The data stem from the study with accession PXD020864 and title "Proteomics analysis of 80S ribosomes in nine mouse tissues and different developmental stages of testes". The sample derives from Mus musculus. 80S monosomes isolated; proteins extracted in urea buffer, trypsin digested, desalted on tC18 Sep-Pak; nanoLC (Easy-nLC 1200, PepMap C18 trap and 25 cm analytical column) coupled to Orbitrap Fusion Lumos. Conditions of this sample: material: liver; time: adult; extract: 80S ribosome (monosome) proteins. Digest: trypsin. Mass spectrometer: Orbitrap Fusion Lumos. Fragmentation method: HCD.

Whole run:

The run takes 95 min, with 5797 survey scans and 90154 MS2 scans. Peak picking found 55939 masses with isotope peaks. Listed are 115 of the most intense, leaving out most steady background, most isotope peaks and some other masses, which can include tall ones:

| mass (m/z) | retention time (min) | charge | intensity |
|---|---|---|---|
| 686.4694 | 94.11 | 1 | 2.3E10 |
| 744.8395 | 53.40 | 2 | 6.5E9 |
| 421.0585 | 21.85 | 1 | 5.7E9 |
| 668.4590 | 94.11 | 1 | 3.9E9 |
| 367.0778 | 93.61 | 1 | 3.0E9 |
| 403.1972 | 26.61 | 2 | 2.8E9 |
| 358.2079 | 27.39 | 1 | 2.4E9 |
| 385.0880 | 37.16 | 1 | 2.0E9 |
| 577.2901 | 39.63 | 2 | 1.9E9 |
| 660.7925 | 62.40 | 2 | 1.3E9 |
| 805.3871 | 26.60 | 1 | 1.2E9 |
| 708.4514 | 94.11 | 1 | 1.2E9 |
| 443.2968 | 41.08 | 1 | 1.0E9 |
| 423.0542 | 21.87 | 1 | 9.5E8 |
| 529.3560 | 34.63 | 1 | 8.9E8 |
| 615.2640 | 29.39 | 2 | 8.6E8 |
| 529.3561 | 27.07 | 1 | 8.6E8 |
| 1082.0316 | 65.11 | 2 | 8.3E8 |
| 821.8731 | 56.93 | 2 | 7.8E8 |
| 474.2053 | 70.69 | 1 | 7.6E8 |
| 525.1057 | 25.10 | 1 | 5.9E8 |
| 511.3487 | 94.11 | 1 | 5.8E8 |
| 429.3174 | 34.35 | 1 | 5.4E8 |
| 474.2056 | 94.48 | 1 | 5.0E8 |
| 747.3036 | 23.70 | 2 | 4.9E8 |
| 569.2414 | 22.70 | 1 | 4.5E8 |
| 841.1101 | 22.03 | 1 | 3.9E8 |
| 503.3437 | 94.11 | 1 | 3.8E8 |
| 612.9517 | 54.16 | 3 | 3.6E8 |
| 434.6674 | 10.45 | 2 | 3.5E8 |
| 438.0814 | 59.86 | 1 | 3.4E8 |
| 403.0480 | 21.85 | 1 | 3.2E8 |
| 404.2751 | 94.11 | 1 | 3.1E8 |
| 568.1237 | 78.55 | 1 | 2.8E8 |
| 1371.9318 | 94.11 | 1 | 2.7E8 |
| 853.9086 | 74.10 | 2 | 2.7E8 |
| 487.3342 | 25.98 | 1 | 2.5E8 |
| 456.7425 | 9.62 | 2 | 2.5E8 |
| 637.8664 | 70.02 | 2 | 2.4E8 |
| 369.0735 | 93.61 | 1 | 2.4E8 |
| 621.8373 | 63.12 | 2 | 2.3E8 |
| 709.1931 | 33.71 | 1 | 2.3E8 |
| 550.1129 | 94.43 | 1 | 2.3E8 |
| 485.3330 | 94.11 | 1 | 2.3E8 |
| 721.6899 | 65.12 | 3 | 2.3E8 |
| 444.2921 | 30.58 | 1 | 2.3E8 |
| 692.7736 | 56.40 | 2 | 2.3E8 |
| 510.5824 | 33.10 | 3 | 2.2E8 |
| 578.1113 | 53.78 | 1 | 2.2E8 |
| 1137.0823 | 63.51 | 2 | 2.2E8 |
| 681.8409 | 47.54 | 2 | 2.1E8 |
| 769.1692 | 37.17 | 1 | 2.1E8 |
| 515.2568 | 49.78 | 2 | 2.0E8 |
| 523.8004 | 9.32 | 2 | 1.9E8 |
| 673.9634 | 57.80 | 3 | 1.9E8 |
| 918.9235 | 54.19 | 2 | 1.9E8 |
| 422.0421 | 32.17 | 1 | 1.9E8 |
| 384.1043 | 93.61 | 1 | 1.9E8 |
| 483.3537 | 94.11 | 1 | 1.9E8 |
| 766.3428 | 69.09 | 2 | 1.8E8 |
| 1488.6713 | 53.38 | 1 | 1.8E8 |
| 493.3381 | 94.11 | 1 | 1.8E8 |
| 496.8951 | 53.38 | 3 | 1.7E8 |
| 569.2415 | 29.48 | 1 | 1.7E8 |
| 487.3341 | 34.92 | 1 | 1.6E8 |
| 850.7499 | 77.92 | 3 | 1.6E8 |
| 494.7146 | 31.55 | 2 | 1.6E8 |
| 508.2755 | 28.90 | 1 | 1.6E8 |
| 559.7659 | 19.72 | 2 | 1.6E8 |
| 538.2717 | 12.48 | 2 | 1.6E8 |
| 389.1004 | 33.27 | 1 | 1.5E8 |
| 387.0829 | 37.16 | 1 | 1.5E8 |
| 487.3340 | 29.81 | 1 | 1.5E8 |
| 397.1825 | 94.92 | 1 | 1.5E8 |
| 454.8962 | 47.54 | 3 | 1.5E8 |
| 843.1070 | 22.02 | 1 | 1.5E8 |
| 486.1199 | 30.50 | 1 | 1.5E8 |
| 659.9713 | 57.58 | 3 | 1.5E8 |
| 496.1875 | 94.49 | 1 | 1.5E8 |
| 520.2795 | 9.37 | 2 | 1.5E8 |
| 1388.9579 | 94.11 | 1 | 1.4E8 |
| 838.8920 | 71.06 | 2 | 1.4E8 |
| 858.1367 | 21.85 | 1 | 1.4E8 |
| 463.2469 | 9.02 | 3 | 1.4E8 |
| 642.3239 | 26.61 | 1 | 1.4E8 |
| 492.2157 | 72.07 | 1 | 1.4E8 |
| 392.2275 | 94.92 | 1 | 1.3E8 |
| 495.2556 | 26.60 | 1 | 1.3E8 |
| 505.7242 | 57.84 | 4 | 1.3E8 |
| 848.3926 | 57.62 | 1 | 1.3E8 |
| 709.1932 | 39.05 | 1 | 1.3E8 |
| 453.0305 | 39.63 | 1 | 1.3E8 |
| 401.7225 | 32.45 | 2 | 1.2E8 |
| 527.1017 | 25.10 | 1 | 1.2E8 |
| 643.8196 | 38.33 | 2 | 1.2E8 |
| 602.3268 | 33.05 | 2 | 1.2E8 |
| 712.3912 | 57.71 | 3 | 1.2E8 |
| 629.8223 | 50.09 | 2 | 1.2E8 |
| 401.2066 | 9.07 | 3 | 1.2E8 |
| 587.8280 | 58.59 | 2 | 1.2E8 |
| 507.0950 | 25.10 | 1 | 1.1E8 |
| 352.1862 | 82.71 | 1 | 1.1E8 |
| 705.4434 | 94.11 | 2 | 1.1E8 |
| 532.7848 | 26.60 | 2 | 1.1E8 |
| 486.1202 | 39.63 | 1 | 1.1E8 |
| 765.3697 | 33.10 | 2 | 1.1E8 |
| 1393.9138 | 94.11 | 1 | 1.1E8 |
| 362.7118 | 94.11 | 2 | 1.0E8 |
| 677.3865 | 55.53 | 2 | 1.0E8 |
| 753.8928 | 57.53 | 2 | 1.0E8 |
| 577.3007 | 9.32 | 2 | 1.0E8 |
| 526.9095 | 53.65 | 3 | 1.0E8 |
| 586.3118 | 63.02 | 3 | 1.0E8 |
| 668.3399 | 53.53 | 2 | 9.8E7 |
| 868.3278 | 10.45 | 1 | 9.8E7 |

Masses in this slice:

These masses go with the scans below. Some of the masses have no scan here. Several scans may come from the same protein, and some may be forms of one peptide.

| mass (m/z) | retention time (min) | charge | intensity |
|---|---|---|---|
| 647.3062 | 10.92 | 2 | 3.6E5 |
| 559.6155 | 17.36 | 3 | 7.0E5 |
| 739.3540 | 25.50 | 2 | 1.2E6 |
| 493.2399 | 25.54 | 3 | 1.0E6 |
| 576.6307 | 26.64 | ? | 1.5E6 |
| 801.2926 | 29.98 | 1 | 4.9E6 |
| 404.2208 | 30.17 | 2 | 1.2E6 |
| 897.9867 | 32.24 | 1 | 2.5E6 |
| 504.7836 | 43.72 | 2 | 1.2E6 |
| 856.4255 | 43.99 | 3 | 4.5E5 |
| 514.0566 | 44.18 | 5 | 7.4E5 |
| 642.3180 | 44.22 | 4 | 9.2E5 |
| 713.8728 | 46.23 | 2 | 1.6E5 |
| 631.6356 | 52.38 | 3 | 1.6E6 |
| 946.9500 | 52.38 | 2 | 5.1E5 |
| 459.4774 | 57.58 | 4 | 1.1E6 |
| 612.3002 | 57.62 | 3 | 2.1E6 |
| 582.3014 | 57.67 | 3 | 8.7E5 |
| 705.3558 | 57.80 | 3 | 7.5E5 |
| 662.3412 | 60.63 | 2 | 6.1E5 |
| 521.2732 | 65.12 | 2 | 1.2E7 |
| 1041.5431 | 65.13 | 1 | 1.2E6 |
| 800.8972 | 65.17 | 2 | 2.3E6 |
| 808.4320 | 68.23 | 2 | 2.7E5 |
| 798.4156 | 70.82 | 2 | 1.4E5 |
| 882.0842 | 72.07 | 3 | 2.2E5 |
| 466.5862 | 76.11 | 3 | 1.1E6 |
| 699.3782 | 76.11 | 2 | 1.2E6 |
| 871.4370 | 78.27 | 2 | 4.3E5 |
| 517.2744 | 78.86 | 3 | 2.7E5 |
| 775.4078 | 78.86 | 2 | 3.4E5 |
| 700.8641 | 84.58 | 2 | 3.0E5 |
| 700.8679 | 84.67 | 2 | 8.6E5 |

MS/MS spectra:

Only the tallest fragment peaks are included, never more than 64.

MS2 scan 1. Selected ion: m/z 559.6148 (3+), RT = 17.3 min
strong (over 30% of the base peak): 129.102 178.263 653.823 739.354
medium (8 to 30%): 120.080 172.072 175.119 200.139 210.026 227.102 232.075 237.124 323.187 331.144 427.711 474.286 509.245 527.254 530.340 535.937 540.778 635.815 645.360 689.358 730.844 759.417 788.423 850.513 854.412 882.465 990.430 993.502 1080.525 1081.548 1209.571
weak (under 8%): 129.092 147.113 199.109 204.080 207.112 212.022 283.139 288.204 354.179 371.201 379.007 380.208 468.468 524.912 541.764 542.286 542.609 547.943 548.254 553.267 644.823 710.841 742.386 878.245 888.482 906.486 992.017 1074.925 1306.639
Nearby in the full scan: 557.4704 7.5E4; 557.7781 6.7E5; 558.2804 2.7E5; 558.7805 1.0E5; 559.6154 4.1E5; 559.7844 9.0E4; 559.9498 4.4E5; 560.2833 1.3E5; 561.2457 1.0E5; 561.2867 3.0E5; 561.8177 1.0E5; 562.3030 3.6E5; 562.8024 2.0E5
Explained peaks:
653.823: y11++
739.354: y13++
535.937: y14+++
1080.525: y9
200.139: b2
175.119: y1
759.417: y6
227.102: int(PE)
530.340: y4
993.502: y8
172.072: int(GN)
730.844: y13-NH3++
645.360: y5
120.080: b3-H2O++
540.778: y9++
1209.571: y10
323.187: y5++
288.204: y2
888.482: y7-H2O
1306.639: y11
199.109: int(PE-CO)
742.386: y6-NH3
710.841: y12++
380.208: y6++
906.486: y7
371.201: b4
644.823: y11-H2O++
354.179: b4-NH3
Best hit: AKGNPESSFNDKNLR (99%)

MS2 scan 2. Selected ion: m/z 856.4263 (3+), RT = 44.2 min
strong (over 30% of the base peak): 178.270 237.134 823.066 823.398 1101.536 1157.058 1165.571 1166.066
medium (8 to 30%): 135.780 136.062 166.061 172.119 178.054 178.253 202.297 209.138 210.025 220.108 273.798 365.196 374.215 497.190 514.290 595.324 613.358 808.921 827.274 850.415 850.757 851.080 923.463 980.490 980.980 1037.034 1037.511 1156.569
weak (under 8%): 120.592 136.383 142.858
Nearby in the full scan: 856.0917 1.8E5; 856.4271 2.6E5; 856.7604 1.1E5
Explained peaks:
1166.066: y20++ isotope
237.134: b2
1165.571: y20++
1157.058: y20-NH3++
1101.536: y19++
850.757: precursor-NH3+++ isotope
980.490: y17++
1037.034: y18++
850.415: precursor-NH3+++
374.215: y3
1156.569: y20-H2O++
365.196: b3
808.921: y14++
209.138: a2
Best hit: VHQEIDEVIGHVRHPEMADQAR via the M+1 peak (90%)

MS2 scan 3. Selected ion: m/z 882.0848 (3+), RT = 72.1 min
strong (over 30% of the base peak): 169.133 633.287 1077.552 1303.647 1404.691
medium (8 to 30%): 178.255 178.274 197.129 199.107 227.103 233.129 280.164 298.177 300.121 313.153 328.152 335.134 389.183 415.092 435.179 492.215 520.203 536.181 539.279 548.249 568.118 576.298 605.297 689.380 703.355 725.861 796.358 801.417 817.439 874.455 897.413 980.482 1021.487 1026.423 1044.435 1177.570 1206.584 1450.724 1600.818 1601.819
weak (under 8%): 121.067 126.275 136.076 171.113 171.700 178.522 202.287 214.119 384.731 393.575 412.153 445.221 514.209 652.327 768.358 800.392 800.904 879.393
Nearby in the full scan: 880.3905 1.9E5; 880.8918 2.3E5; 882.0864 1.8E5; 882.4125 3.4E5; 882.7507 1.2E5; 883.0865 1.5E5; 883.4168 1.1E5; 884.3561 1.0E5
Explained peaks:
1303.647: y11
1077.552: y9
1404.691: y12
169.133: int(PV-CO)
633.287: b6
539.279: y9++
298.177: int(PVT)
1044.435: b9
817.439: y7
689.380: y6
576.298: y5
520.203: b5
199.107: int(TP)
227.103: int(PE)
980.482: y8
300.121: b3
1026.423: b9-H2O
1206.584: y10
897.413: b8
605.297: a6
796.358: b7
1601.819: y14 isotope
280.164: int(PVT-H2O)
197.129: int(PV)
1600.818: y14
389.183: int(PYQ)
328.152: int(TPE)
412.153: int(YTM(+15.99))
768.358: a7
652.327: y11++
879.393: b8-H2O
136.076: immonium Y
800.904: y14++
171.113: int(GI)
Best hit: PSDYGIYTM(+15.99)PVTPEPYQLC(+57.02)AVAR (99%)

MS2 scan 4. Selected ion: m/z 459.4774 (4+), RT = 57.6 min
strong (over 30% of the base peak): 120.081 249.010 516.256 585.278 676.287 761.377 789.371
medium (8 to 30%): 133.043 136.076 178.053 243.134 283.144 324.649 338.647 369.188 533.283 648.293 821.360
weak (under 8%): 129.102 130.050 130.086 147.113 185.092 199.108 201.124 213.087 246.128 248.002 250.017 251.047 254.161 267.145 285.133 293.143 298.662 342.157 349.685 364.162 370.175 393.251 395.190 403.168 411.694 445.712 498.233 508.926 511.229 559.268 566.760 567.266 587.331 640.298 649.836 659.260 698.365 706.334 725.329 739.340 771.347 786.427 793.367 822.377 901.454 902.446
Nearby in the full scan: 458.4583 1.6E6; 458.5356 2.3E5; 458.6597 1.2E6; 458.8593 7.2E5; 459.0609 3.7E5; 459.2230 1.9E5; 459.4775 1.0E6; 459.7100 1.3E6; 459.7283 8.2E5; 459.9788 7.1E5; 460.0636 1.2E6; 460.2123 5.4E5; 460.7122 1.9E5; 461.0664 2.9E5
Explained peaks:
120.081: immonium F
136.076: immonium Y
283.144: a2
821.360: b6
587.331: y5
129.102: y1-H2O
147.113: y1
508.926: y13+++
901.454: y8
349.685: y6-NH3++
698.365: y6-NH3
649.836: y11++
130.086: y1-NH3
393.251: y3
786.427: y7
793.367: a6
Best hit: FYPEHFLDAQGHFVK (99%)

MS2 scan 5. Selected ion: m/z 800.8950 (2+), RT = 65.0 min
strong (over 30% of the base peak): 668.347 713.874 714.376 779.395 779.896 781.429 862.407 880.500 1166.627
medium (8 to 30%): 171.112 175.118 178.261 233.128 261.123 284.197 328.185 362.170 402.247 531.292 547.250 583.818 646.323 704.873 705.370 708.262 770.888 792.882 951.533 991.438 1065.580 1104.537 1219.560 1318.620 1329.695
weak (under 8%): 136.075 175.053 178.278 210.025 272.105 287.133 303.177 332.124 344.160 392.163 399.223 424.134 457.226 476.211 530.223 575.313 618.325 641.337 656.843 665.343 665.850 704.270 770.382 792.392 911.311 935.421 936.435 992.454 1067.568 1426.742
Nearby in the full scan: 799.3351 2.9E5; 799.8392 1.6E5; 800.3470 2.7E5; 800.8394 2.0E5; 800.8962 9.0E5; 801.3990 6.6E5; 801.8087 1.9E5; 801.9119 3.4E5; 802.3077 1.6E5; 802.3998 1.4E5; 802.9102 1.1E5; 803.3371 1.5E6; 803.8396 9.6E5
Explained peaks:
714.376: y12++ isotope
713.874: y12++
781.429: y6
668.347: y5
880.500: y7
1166.627: y10
1065.580: y9
705.370: y12-NH3++
951.533: y8
233.128: int(PY-CO)
583.818: y10++
284.197: int(AVI)
547.250: int(PYTNA)
362.170: int(PYT)
1329.695: y11
261.123: int(PY)
704.873: y12-H2O++
531.292: y4
646.323: int(PYTNAV)
402.247: y3
175.118: y1
171.112: int(AV)
665.850: y11++ isotope
665.343: y11++
1426.742: y12
272.105: b2
792.392: precursor-NH3++
344.160: int(PYT-H2O)
175.053: b1
303.177: y2
704.270: b6-NH3
575.313: y10-NH3++
656.843: y11-NH3++
287.133: int(TNA)
136.075: immonium Y
476.211: int(PYTN)
Best hit: (+43.01)-MPYTNAVIHEVQR (80%) or something else (20%)

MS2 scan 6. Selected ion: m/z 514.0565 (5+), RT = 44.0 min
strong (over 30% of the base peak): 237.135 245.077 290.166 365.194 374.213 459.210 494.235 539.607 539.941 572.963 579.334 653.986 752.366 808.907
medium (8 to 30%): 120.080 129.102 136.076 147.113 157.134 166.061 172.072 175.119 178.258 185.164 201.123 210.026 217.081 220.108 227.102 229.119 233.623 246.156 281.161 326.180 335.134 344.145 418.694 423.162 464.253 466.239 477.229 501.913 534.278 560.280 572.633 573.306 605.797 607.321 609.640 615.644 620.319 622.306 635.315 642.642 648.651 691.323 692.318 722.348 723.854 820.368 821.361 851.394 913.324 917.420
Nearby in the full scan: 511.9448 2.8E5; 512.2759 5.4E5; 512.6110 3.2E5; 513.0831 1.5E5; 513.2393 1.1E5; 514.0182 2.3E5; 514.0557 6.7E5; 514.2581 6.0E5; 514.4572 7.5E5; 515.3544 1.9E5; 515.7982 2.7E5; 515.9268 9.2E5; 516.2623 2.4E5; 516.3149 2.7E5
Explained peaks:
494.235: b4
752.366: y13++
653.986: y17+++
539.941: y14+++ isotope
539.607: y14+++
237.135: b2
808.907: y14++
459.210: y8++
245.077: int(DE)
365.194: b3
374.213: y3
572.963: y15+++ isotope
501.913: y13+++
615.644: y16+++
691.323: y6
723.854: y12++
560.280: y5
572.633: y15+++
917.420: y8
605.797: y10++
217.081: int(DE-CO)
722.348: b6
175.119: y1
607.321: b5
201.123: int(ID-CO)
246.156: y2
227.102: int(PE)
344.145: int(DEV)
851.394: b7
820.368: y7
229.119: int(ID)
466.239: a4
Best hit: VHQEIDEVIGHVRHPEMADQAR (99%)

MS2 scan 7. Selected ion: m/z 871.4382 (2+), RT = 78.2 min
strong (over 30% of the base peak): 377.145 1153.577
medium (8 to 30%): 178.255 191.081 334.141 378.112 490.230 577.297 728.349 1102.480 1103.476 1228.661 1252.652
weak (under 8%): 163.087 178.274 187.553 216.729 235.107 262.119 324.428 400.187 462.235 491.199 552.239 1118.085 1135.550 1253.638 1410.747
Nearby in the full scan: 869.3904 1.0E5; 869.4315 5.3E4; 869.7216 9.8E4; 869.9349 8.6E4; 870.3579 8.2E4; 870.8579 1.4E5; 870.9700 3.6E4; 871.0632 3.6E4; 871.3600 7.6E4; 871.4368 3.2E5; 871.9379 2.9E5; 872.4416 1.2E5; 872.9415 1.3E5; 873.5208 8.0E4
Explained peaks:
1153.577: y10
377.145: b3
490.230: b4
577.297: y10++
1252.652: y11
728.349: y6
191.081: b1
462.235: a4
262.119: b2
163.087: a1
Best hit: (+43.01)-FADIVPTNLPHMTSR (40%) or something else (60%)

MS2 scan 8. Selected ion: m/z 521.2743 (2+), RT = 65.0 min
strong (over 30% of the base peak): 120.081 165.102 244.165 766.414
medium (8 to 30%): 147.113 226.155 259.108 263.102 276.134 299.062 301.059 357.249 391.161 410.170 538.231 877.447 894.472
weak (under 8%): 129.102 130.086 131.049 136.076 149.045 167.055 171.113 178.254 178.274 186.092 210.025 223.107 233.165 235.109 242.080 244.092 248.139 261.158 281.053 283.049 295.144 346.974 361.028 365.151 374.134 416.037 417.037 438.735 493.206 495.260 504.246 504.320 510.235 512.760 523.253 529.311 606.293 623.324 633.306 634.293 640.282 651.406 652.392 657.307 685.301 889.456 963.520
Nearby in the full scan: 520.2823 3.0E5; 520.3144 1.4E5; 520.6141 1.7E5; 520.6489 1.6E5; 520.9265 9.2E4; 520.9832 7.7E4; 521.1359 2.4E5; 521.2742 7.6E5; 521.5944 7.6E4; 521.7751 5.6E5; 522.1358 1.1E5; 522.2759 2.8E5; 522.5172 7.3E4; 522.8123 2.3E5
Explained peaks:
244.165: y2
120.081: immonium F
766.414: y6
410.170: int(DFF)
276.134: b2
877.447: y7-NH3
894.472: y7
259.108: b2-NH3
226.155: y2-H2O
391.161: b3
263.102: int(DF)
357.249: y3
147.113: y1
538.231: b4
438.735: y7-H2O++
129.102: y1-H2O
523.253: int(DFFI)
244.092: int(QD)
374.134: b3-NH3
295.144: int(FF)
504.320: y4
685.301: b5
510.235: a4
512.760: precursor-NH3++
657.307: a5
130.086: y1-NH3
248.139: a2
233.165: int(FI-CO)
235.109: int(DF-CO)
261.158: int(FI)
Best hit: FQDFFIPK (99%)

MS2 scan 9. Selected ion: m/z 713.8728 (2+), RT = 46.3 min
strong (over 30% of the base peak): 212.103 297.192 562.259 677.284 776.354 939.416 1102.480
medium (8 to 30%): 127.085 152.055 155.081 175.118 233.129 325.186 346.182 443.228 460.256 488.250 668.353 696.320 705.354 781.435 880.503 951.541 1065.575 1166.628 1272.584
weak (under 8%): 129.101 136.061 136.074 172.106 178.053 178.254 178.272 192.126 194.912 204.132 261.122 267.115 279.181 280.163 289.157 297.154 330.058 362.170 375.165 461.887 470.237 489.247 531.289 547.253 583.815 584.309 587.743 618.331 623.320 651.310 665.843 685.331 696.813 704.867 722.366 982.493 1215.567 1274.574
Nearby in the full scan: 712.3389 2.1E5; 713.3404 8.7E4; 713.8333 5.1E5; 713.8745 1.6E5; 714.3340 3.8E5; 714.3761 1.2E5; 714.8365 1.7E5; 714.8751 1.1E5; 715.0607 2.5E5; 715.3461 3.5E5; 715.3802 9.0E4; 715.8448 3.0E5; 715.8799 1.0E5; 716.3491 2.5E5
Explained peaks:
781.435: y6
668.353: y5
233.129: a2
1166.628: y10
880.503: y7
705.354: precursor-NH3++
951.541: y8
1065.575: y9
175.118: y1
261.122: b2
583.815: y10++
547.253: b5
531.289: y4
136.074: immonium Y
651.310: y5-NH3
704.867: precursor-H2O++
362.170: b3
Best hit: PYTNAVIHEVQR (99%)

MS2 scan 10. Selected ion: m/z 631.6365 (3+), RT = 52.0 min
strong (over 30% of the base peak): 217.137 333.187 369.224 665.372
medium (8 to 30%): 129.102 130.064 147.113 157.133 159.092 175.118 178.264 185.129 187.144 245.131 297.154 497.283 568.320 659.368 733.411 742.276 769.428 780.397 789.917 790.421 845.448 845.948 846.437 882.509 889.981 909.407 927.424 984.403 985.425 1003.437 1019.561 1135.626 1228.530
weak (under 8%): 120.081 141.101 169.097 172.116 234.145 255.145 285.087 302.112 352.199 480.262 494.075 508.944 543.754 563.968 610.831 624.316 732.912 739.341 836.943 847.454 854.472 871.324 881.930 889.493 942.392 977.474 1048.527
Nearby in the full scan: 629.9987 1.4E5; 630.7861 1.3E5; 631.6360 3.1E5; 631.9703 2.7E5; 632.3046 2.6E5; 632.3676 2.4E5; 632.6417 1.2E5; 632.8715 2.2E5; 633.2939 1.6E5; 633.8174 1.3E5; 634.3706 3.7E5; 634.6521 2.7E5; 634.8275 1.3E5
Explained peaks:
665.372: y6
369.224: y3
217.137: a2
333.187: y6++
1228.530: b10
568.320: y5
497.283: y4
159.092: immonium W
780.397: y7
175.118: y1
909.407: b8-H2O
245.131: b2
927.424: b8
297.154: int(PAQ)
352.199: y3-NH3
169.097: int(PA)
739.341: b6
480.262: y4-NH3
141.101: int(PA-CO)
302.112: int(WD)
624.316: b5
255.145: y2-NH3
Best hit: MLIEHDSTWDPAQPPR (99%)

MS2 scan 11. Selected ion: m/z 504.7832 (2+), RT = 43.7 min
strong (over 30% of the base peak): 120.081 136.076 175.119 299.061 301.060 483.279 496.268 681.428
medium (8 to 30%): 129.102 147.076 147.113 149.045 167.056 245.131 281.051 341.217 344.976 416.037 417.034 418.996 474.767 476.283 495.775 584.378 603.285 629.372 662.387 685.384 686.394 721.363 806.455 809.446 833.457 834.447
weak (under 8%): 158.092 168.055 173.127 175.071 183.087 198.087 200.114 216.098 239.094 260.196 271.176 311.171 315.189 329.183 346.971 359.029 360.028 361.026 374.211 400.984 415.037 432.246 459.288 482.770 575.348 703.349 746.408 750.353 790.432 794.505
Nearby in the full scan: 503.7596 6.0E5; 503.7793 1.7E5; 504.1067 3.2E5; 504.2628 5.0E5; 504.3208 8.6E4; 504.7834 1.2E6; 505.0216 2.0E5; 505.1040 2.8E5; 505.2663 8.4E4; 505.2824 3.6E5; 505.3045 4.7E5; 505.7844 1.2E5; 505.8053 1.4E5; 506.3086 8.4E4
Explained peaks:
496.268: precursor-NH3++
175.119: y1
120.081: immonium F
603.285: b5-NH3
809.446: y7
662.387: y6
834.447: b7
721.363: b6
476.283: y4
806.455: a7
495.775: precursor-H2O++
271.176: y2-NH3
703.349: b6-H2O
200.114: b1
158.092: y1-NH3
575.348: y5
Best hit: (+43.01)-RFSVSTLR (80%) or something else (20%)

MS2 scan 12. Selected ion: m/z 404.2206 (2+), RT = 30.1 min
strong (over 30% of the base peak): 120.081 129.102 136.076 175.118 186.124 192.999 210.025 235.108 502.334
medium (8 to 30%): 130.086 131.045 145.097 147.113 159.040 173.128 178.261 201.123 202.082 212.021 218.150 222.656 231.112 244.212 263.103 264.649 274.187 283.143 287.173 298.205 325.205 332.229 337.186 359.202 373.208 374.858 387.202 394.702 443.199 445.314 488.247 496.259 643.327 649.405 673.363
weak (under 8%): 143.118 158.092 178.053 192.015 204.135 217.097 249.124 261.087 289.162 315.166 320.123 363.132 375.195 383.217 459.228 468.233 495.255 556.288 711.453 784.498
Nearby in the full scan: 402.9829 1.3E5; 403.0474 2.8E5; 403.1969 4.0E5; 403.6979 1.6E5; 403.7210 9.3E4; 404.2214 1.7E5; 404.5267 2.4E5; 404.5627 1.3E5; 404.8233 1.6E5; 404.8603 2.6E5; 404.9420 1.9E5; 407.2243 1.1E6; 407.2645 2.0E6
Explained peaks:
120.081: immonium F
502.334: y5
129.102: y1-H2O
332.229: y3
147.113: y1
649.405: y6
325.205: y6++
159.040: b1
445.314: y4
130.086: y1-NH3
131.045: a1
363.132: b3
Best hit: (+43.01)-DFGLGKK (85%) or something else (15%)

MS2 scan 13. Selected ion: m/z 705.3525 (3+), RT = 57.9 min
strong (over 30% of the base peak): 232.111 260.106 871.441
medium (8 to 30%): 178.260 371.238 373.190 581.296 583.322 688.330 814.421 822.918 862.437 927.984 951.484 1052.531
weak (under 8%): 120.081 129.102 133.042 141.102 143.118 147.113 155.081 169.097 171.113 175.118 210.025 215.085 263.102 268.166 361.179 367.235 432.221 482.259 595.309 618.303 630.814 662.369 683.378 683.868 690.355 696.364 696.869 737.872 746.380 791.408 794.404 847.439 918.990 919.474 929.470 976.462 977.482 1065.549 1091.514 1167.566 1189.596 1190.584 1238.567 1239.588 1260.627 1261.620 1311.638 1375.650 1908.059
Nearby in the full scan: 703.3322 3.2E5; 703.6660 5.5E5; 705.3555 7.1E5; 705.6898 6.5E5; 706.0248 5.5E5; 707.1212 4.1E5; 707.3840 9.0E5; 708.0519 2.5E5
Explained peaks:
871.441: y16++
232.111: a2
260.106: b2
814.421: y7
927.984: y17++
373.190: b3
862.437: y16-H2O++
581.296: y16+++
951.484: y8
822.918: y15++
1052.531: y9
688.330: y12++
737.872: y13++
1189.596: y10
630.814: y11++
919.474: y17-NH3++
482.259: int(PGLVD)
175.118: y1
268.166: int(LPG)
1261.620: y11 isotope
1260.627: y11
618.303: y5
1375.650: y12
432.221: y4
794.404: y14++
690.355: b13-H2O++
918.990: y17-H2O++
367.235: int(VLPG)
133.042: a1
155.081: int(PG)
361.179: y3
Best hit: C(+57.02)VLPGLVDAHTHPVWAGER (90%)
Looks chimeric with: AVFDETYPDPVR [z=2] - b2 171.113, y3 371.238, y5 583.322, y6 746.380, y10 1238.567

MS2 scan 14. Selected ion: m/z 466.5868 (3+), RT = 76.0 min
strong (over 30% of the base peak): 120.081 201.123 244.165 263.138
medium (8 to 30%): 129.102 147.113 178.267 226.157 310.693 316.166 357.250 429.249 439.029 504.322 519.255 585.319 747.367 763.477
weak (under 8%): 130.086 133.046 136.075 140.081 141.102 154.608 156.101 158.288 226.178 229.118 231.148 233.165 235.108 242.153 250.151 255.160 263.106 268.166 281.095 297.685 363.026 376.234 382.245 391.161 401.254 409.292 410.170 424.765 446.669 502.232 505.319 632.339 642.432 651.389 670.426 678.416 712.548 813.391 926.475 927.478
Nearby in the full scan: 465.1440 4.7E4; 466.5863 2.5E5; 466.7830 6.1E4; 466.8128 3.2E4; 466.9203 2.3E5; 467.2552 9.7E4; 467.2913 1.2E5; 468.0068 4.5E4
Relative to scan 8, this peptide measures about 356.20 Da heavier. Shared peaks include scan 8's y1, y2, y3 and y4. Shifted by that mass: scan 8's b2 to 632.339 (b5 here), b3 to 747.367 (b6 here).
Explained peaks:
244.165: y2
201.123: a2
120.081: immonium F
129.102: y1-H2O
519.255: int(KFQD)
226.157: y2-H2O
504.322: y4
747.367: b6
147.113: y1
585.319: y9++
357.250: y3
391.161: int(FQD)
229.118: b2
632.339: b5
410.170: int(DFF)
651.389: y5
130.086: y1-NH3
Best hit: DIKFQDFFIPK (99%)

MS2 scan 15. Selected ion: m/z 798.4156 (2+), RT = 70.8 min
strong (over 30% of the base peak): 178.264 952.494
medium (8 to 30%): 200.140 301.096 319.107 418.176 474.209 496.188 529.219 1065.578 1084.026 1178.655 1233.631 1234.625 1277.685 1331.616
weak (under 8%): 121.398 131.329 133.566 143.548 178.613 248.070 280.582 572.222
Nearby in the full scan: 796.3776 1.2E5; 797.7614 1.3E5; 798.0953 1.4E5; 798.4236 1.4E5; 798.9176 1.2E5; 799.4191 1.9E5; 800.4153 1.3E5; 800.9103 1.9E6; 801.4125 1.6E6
Explained peaks:
952.494: y8
1178.655: y10
319.107: b3
1065.578: y9
301.096: b3-H2O
418.176: b4
248.070: b2
Best hit: C(+57.02)SAVLLPTTAYMLR (90%)

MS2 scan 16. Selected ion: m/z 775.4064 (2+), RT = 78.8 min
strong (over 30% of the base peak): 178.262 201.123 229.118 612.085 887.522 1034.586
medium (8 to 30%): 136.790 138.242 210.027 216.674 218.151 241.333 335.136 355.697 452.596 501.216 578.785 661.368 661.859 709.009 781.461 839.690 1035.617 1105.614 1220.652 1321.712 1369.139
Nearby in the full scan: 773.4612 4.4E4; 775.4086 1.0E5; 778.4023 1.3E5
Explained peaks:
201.123: a2
1034.586: y9
887.522: y8
229.118: b2
1220.652: y11
1105.614: y10
1321.712: y12
218.151: y2
Best hit: DLTDAFLAEVEKAK (90%)

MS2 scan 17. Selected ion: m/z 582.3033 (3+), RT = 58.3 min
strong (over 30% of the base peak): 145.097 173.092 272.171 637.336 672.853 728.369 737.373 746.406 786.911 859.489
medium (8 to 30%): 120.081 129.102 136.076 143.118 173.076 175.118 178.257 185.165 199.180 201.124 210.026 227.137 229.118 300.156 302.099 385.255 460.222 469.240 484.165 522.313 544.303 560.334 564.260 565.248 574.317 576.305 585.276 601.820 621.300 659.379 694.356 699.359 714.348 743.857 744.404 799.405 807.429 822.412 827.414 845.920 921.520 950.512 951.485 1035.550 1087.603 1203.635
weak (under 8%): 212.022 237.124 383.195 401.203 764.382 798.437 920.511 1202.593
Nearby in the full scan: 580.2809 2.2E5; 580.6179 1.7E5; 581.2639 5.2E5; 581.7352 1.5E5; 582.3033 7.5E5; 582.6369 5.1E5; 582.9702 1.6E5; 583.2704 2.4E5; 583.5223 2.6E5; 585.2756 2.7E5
Explained peaks:
737.373: b14++
173.092: b2
672.853: y12++
145.097: a2
786.911: y14++
746.406: y6
637.336: y11++
272.171: y2
859.489: y7
728.369: b14-H2O++
175.118: y1
229.118: int(VE)
544.303: y9++
385.255: y3
601.820: y10++
201.124: int(IS)
576.305: precursor-H2O+++
659.379: y5
522.313: y4
1087.603: y9
300.156: int(AVE)
302.099: int(ADD)
383.195: b4-H2O
401.203: b4
Best hit: TAVEAADDIISHHLPR (99%)

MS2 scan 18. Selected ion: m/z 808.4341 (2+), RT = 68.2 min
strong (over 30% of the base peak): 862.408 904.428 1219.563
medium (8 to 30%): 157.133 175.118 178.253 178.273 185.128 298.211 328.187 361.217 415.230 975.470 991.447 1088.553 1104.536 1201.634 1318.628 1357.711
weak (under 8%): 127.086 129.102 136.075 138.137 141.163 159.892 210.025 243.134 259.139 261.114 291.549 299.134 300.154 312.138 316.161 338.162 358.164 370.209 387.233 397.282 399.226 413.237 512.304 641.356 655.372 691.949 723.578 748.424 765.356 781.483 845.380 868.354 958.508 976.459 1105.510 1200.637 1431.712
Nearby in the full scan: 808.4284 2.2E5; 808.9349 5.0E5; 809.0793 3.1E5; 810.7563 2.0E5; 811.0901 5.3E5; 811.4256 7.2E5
Explained peaks:
904.428: y7
1088.553: y9
975.470: y8
1201.634: y10
298.211: int(ILA)
1357.711: y12
415.230: b4
175.118: y1
316.161: b3
387.233: a4
136.075: immonium Y
259.139: b2
397.282: int(VILA)
299.134: b3-NH3
Best hit: (+43.01)-SKGVILAPYGPEWR (45%) or SK(+43.01)GVILAPYGPEWR (40%) or something else (15%)
The site of the modification is ambiguous.

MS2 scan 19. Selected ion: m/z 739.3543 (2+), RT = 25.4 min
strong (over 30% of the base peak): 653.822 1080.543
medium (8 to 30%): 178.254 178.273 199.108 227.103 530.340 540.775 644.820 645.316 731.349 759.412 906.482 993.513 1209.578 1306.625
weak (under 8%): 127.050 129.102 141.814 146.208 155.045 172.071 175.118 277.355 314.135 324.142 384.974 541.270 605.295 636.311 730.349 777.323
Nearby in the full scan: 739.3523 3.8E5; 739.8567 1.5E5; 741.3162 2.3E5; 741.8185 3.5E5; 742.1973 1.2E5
Compared with scan 1, this peptide measures about 199.13 Da lighter. Recurring here: scan 1's y6, y7, y8, y9, y9++, y10, y11 and y11++. Moved by the same mass: scan 1's b4 to 172.071 (b2 here).
Explained peaks:
653.822: y11++
1080.543: y9
993.513: y8
227.103: int(PE)
1306.625: y11
906.482: y7
645.316: y11-NH3++
530.340: y4
540.775: y9++
1209.578: y10
759.412: y6
644.820: y11-H2O++
199.108: int(PE-CO)
314.135: int(PES)
172.071: b2
730.349: precursor-H2O++
605.295: y10++
175.118: y1
155.045: b2-NH3
Best hit: GNPESSFNDKNLR (99%)

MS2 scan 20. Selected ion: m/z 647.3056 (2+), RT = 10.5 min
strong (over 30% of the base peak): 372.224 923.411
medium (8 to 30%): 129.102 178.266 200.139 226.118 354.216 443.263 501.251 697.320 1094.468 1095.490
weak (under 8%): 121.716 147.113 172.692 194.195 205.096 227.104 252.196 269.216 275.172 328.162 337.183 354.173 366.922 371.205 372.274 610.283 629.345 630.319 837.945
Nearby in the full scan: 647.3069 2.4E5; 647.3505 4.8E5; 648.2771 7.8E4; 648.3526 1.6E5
Relative to scan 1, this peptide measures about 383.23 Da lighter. The peaks in common include scan 1's b2 and b4. Shifted by that mass: scan 1's y4 to 147.113 (y1 here), y8 to 610.283 (y5 here), y11 to 923.411 (y8 here).
Explained peaks:
923.411: y8
129.102: y1-H2O
1094.468: y10
200.139: b2
697.320: y6
371.205: b4
354.173: b4-NH3
610.283: y5
147.113: y1
Best hit: AKGNPESSFNDK (90%)

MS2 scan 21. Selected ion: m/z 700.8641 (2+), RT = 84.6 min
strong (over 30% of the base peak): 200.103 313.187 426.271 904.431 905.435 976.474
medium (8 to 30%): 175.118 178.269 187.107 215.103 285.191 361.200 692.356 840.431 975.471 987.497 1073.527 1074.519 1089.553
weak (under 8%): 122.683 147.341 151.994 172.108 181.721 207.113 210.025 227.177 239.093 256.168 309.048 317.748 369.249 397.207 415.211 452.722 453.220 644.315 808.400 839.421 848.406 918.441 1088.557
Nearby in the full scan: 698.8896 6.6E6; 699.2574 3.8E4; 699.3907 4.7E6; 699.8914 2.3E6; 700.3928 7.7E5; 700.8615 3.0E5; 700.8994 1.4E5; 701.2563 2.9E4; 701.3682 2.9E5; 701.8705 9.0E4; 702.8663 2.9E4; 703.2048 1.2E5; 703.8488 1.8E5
Explained peaks:
313.187: b3
904.431: y7
200.103: b2
426.271: b4
975.471: y8
285.191: a3
361.200: y2
175.118: y1
692.356: precursor-NH3++
1088.557: y9
644.315: y5
172.108: a2
452.722: y7++
227.177: int(IL)
Best hit: (+43.01)-GVILAPYGPEWR (85%) or something else (15%)

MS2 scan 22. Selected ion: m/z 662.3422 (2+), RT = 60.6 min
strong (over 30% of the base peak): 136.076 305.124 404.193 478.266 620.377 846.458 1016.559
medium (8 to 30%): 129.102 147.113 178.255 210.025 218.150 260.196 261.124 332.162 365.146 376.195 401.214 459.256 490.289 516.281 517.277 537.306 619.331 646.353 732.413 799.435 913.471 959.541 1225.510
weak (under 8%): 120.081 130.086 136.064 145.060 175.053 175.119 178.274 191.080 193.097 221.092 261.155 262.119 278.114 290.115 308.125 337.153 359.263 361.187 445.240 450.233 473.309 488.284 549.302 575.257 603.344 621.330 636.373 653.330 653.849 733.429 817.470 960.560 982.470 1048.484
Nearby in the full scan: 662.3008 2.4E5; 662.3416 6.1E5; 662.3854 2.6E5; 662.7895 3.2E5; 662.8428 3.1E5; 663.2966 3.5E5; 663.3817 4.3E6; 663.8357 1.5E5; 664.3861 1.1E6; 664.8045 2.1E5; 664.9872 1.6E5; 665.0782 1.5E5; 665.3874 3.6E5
Explained peaks:
136.076: immonium Y
1016.559: y9
846.458: y7
260.196: y2
619.331: y5
732.413: y6
365.146: b4
147.113: y1
129.102: y1-H2O
490.289: y4
959.541: y8
653.330: precursor-H2O++
278.114: int(GYG)
130.086: y1-NH3
308.125: b3
290.115: b3-H2O
337.153: a4
145.060: b2
Best hit: SGYGLNLETELK (99%)

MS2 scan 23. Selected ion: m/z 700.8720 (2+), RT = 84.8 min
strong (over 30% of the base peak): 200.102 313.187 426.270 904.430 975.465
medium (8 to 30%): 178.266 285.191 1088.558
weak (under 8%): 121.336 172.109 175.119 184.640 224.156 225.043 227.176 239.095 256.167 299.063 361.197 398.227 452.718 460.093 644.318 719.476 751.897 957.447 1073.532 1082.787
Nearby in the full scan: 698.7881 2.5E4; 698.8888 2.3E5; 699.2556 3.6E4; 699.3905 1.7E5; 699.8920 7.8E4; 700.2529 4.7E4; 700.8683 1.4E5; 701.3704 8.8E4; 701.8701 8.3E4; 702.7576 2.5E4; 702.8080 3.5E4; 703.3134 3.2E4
Same precursor as scan 21 and at about the same time. The peaks in common include that scan's b4, y1, y2, y5, y7, y7++, y8 and y9.
Explained peaks:
904.430: y7
313.187: b3
975.465: y8
426.270: b4
200.102: b2
1088.558: y9
285.191: a3
452.718: y7++
227.176: int(IL)
172.109: a2
361.197: y2
175.119: y1
644.318: y5
957.447: y8-H2O
Best hit: (+43.01)-GVILAPYGPEWR (90%)

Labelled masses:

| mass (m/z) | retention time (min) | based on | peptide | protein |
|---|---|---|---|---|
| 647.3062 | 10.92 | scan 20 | AKGNPESSFNDK | Cyp2d26 |
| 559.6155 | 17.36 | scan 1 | AKGNPESSFNDKNLR | Cyp2d26 |
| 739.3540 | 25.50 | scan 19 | GNPESSFNDKNLR | Cyp2d26 |
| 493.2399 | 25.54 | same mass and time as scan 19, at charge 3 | GNPESSFNDKNLR | Cyp2d26 |
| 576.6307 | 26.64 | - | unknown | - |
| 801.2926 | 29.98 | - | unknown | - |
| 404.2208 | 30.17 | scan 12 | (+43.01)-DFGLGKK | Cyp2d26 |
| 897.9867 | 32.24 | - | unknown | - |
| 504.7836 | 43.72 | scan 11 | (+43.01)-RFSVSTLR (uncertain) | Cyp2d26 (or a close relative), if the peptide is right |
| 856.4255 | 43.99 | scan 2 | VHQEIDEVIGHVRHPEMADQAR via the M+1 peak | Cyp2d26 |
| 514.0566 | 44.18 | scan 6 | VHQEIDEVIGHVRHPEMADQAR | Cyp2d26 |
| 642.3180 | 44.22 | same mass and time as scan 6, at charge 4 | VHQEIDEVIGHVRHPEMADQAR | Cyp2d26 |
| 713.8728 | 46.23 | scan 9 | PYTNAVIHEVQR | Cyp2d26 (or a close relative) |
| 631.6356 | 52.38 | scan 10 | MLIEHDSTWDPAQPPR | a variant or close relative of Cyp2d26 |
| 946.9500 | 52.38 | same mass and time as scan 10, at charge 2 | MLIEHDSTWDPAQPPR | a variant or close relative of Cyp2d26 |
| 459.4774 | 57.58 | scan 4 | FYPEHFLDAQGHFVK | Cyp2d26 |
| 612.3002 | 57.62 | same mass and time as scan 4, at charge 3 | FYPEHFLDAQGHFVK | Cyp2d26 |
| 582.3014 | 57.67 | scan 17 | TAVEAADDIISHHLPR | Amdhd1 |
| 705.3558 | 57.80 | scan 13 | C(+57.02)VLPGLVDAHTHPVWAGER | Amdhd1 |
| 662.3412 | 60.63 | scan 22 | SGYGLNLETELK | Amdhd1 |
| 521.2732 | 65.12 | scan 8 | FQDFFIPK | Cyp2d26 |
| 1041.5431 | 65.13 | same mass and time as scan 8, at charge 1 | FQDFFIPK | Cyp2d26 |
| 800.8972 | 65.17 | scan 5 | (+43.01)-MPYTNAVIHEVQR (uncertain) | Cyp2d26 (or a close relative), if the peptide is right |
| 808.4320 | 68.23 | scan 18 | (+43.01)-SKGVILAPYGPEWR (site uncertain) | Cyp2d26 |
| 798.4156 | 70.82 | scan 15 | C(+57.02)SAVLLPTTAYMLR | Amdhd1 |
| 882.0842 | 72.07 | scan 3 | PSDYGIYTM(+15.99)PVTPEPYQLC(+57.02)AVAR | Cyp2d26 |
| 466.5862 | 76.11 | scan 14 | DIKFQDFFIPK | Cyp2d26 |
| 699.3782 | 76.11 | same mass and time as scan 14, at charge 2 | DIKFQDFFIPK | Cyp2d26 |
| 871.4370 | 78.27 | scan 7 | (+43.01)-FADIVPTNLPHMTSR (only a guess) | Cyp2d26, if the peptide is right |
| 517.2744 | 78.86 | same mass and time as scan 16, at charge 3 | DLTDAFLAEVEKAK | Cyp2d26 |
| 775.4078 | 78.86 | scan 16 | DLTDAFLAEVEKAK | Cyp2d26 |
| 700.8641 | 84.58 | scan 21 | (+43.01)-GVILAPYGPEWR | Cyp2d26 |
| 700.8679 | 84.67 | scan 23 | (+43.01)-GVILAPYGPEWR | Cyp2d26 |

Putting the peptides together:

- Scans 1, 2, 3, 4, 6, 8, 9, 10, 12, 14, 16, 18, 19, 20, 21 and 23: 14 peptides of Cytochrome P450 2D26 (Cyp2d26, Q8CIM7) or of its close relatives. Scans 5, 7 and 11 may belong here too.
- Scans 13, 15, 17 and 22: 4 peptides of Probable imidazolonepropionase (Amdhd1, Q9DBA8). These scans cover residues 78-96, 157-168, 199-214 and 300-313 of its 426 residues.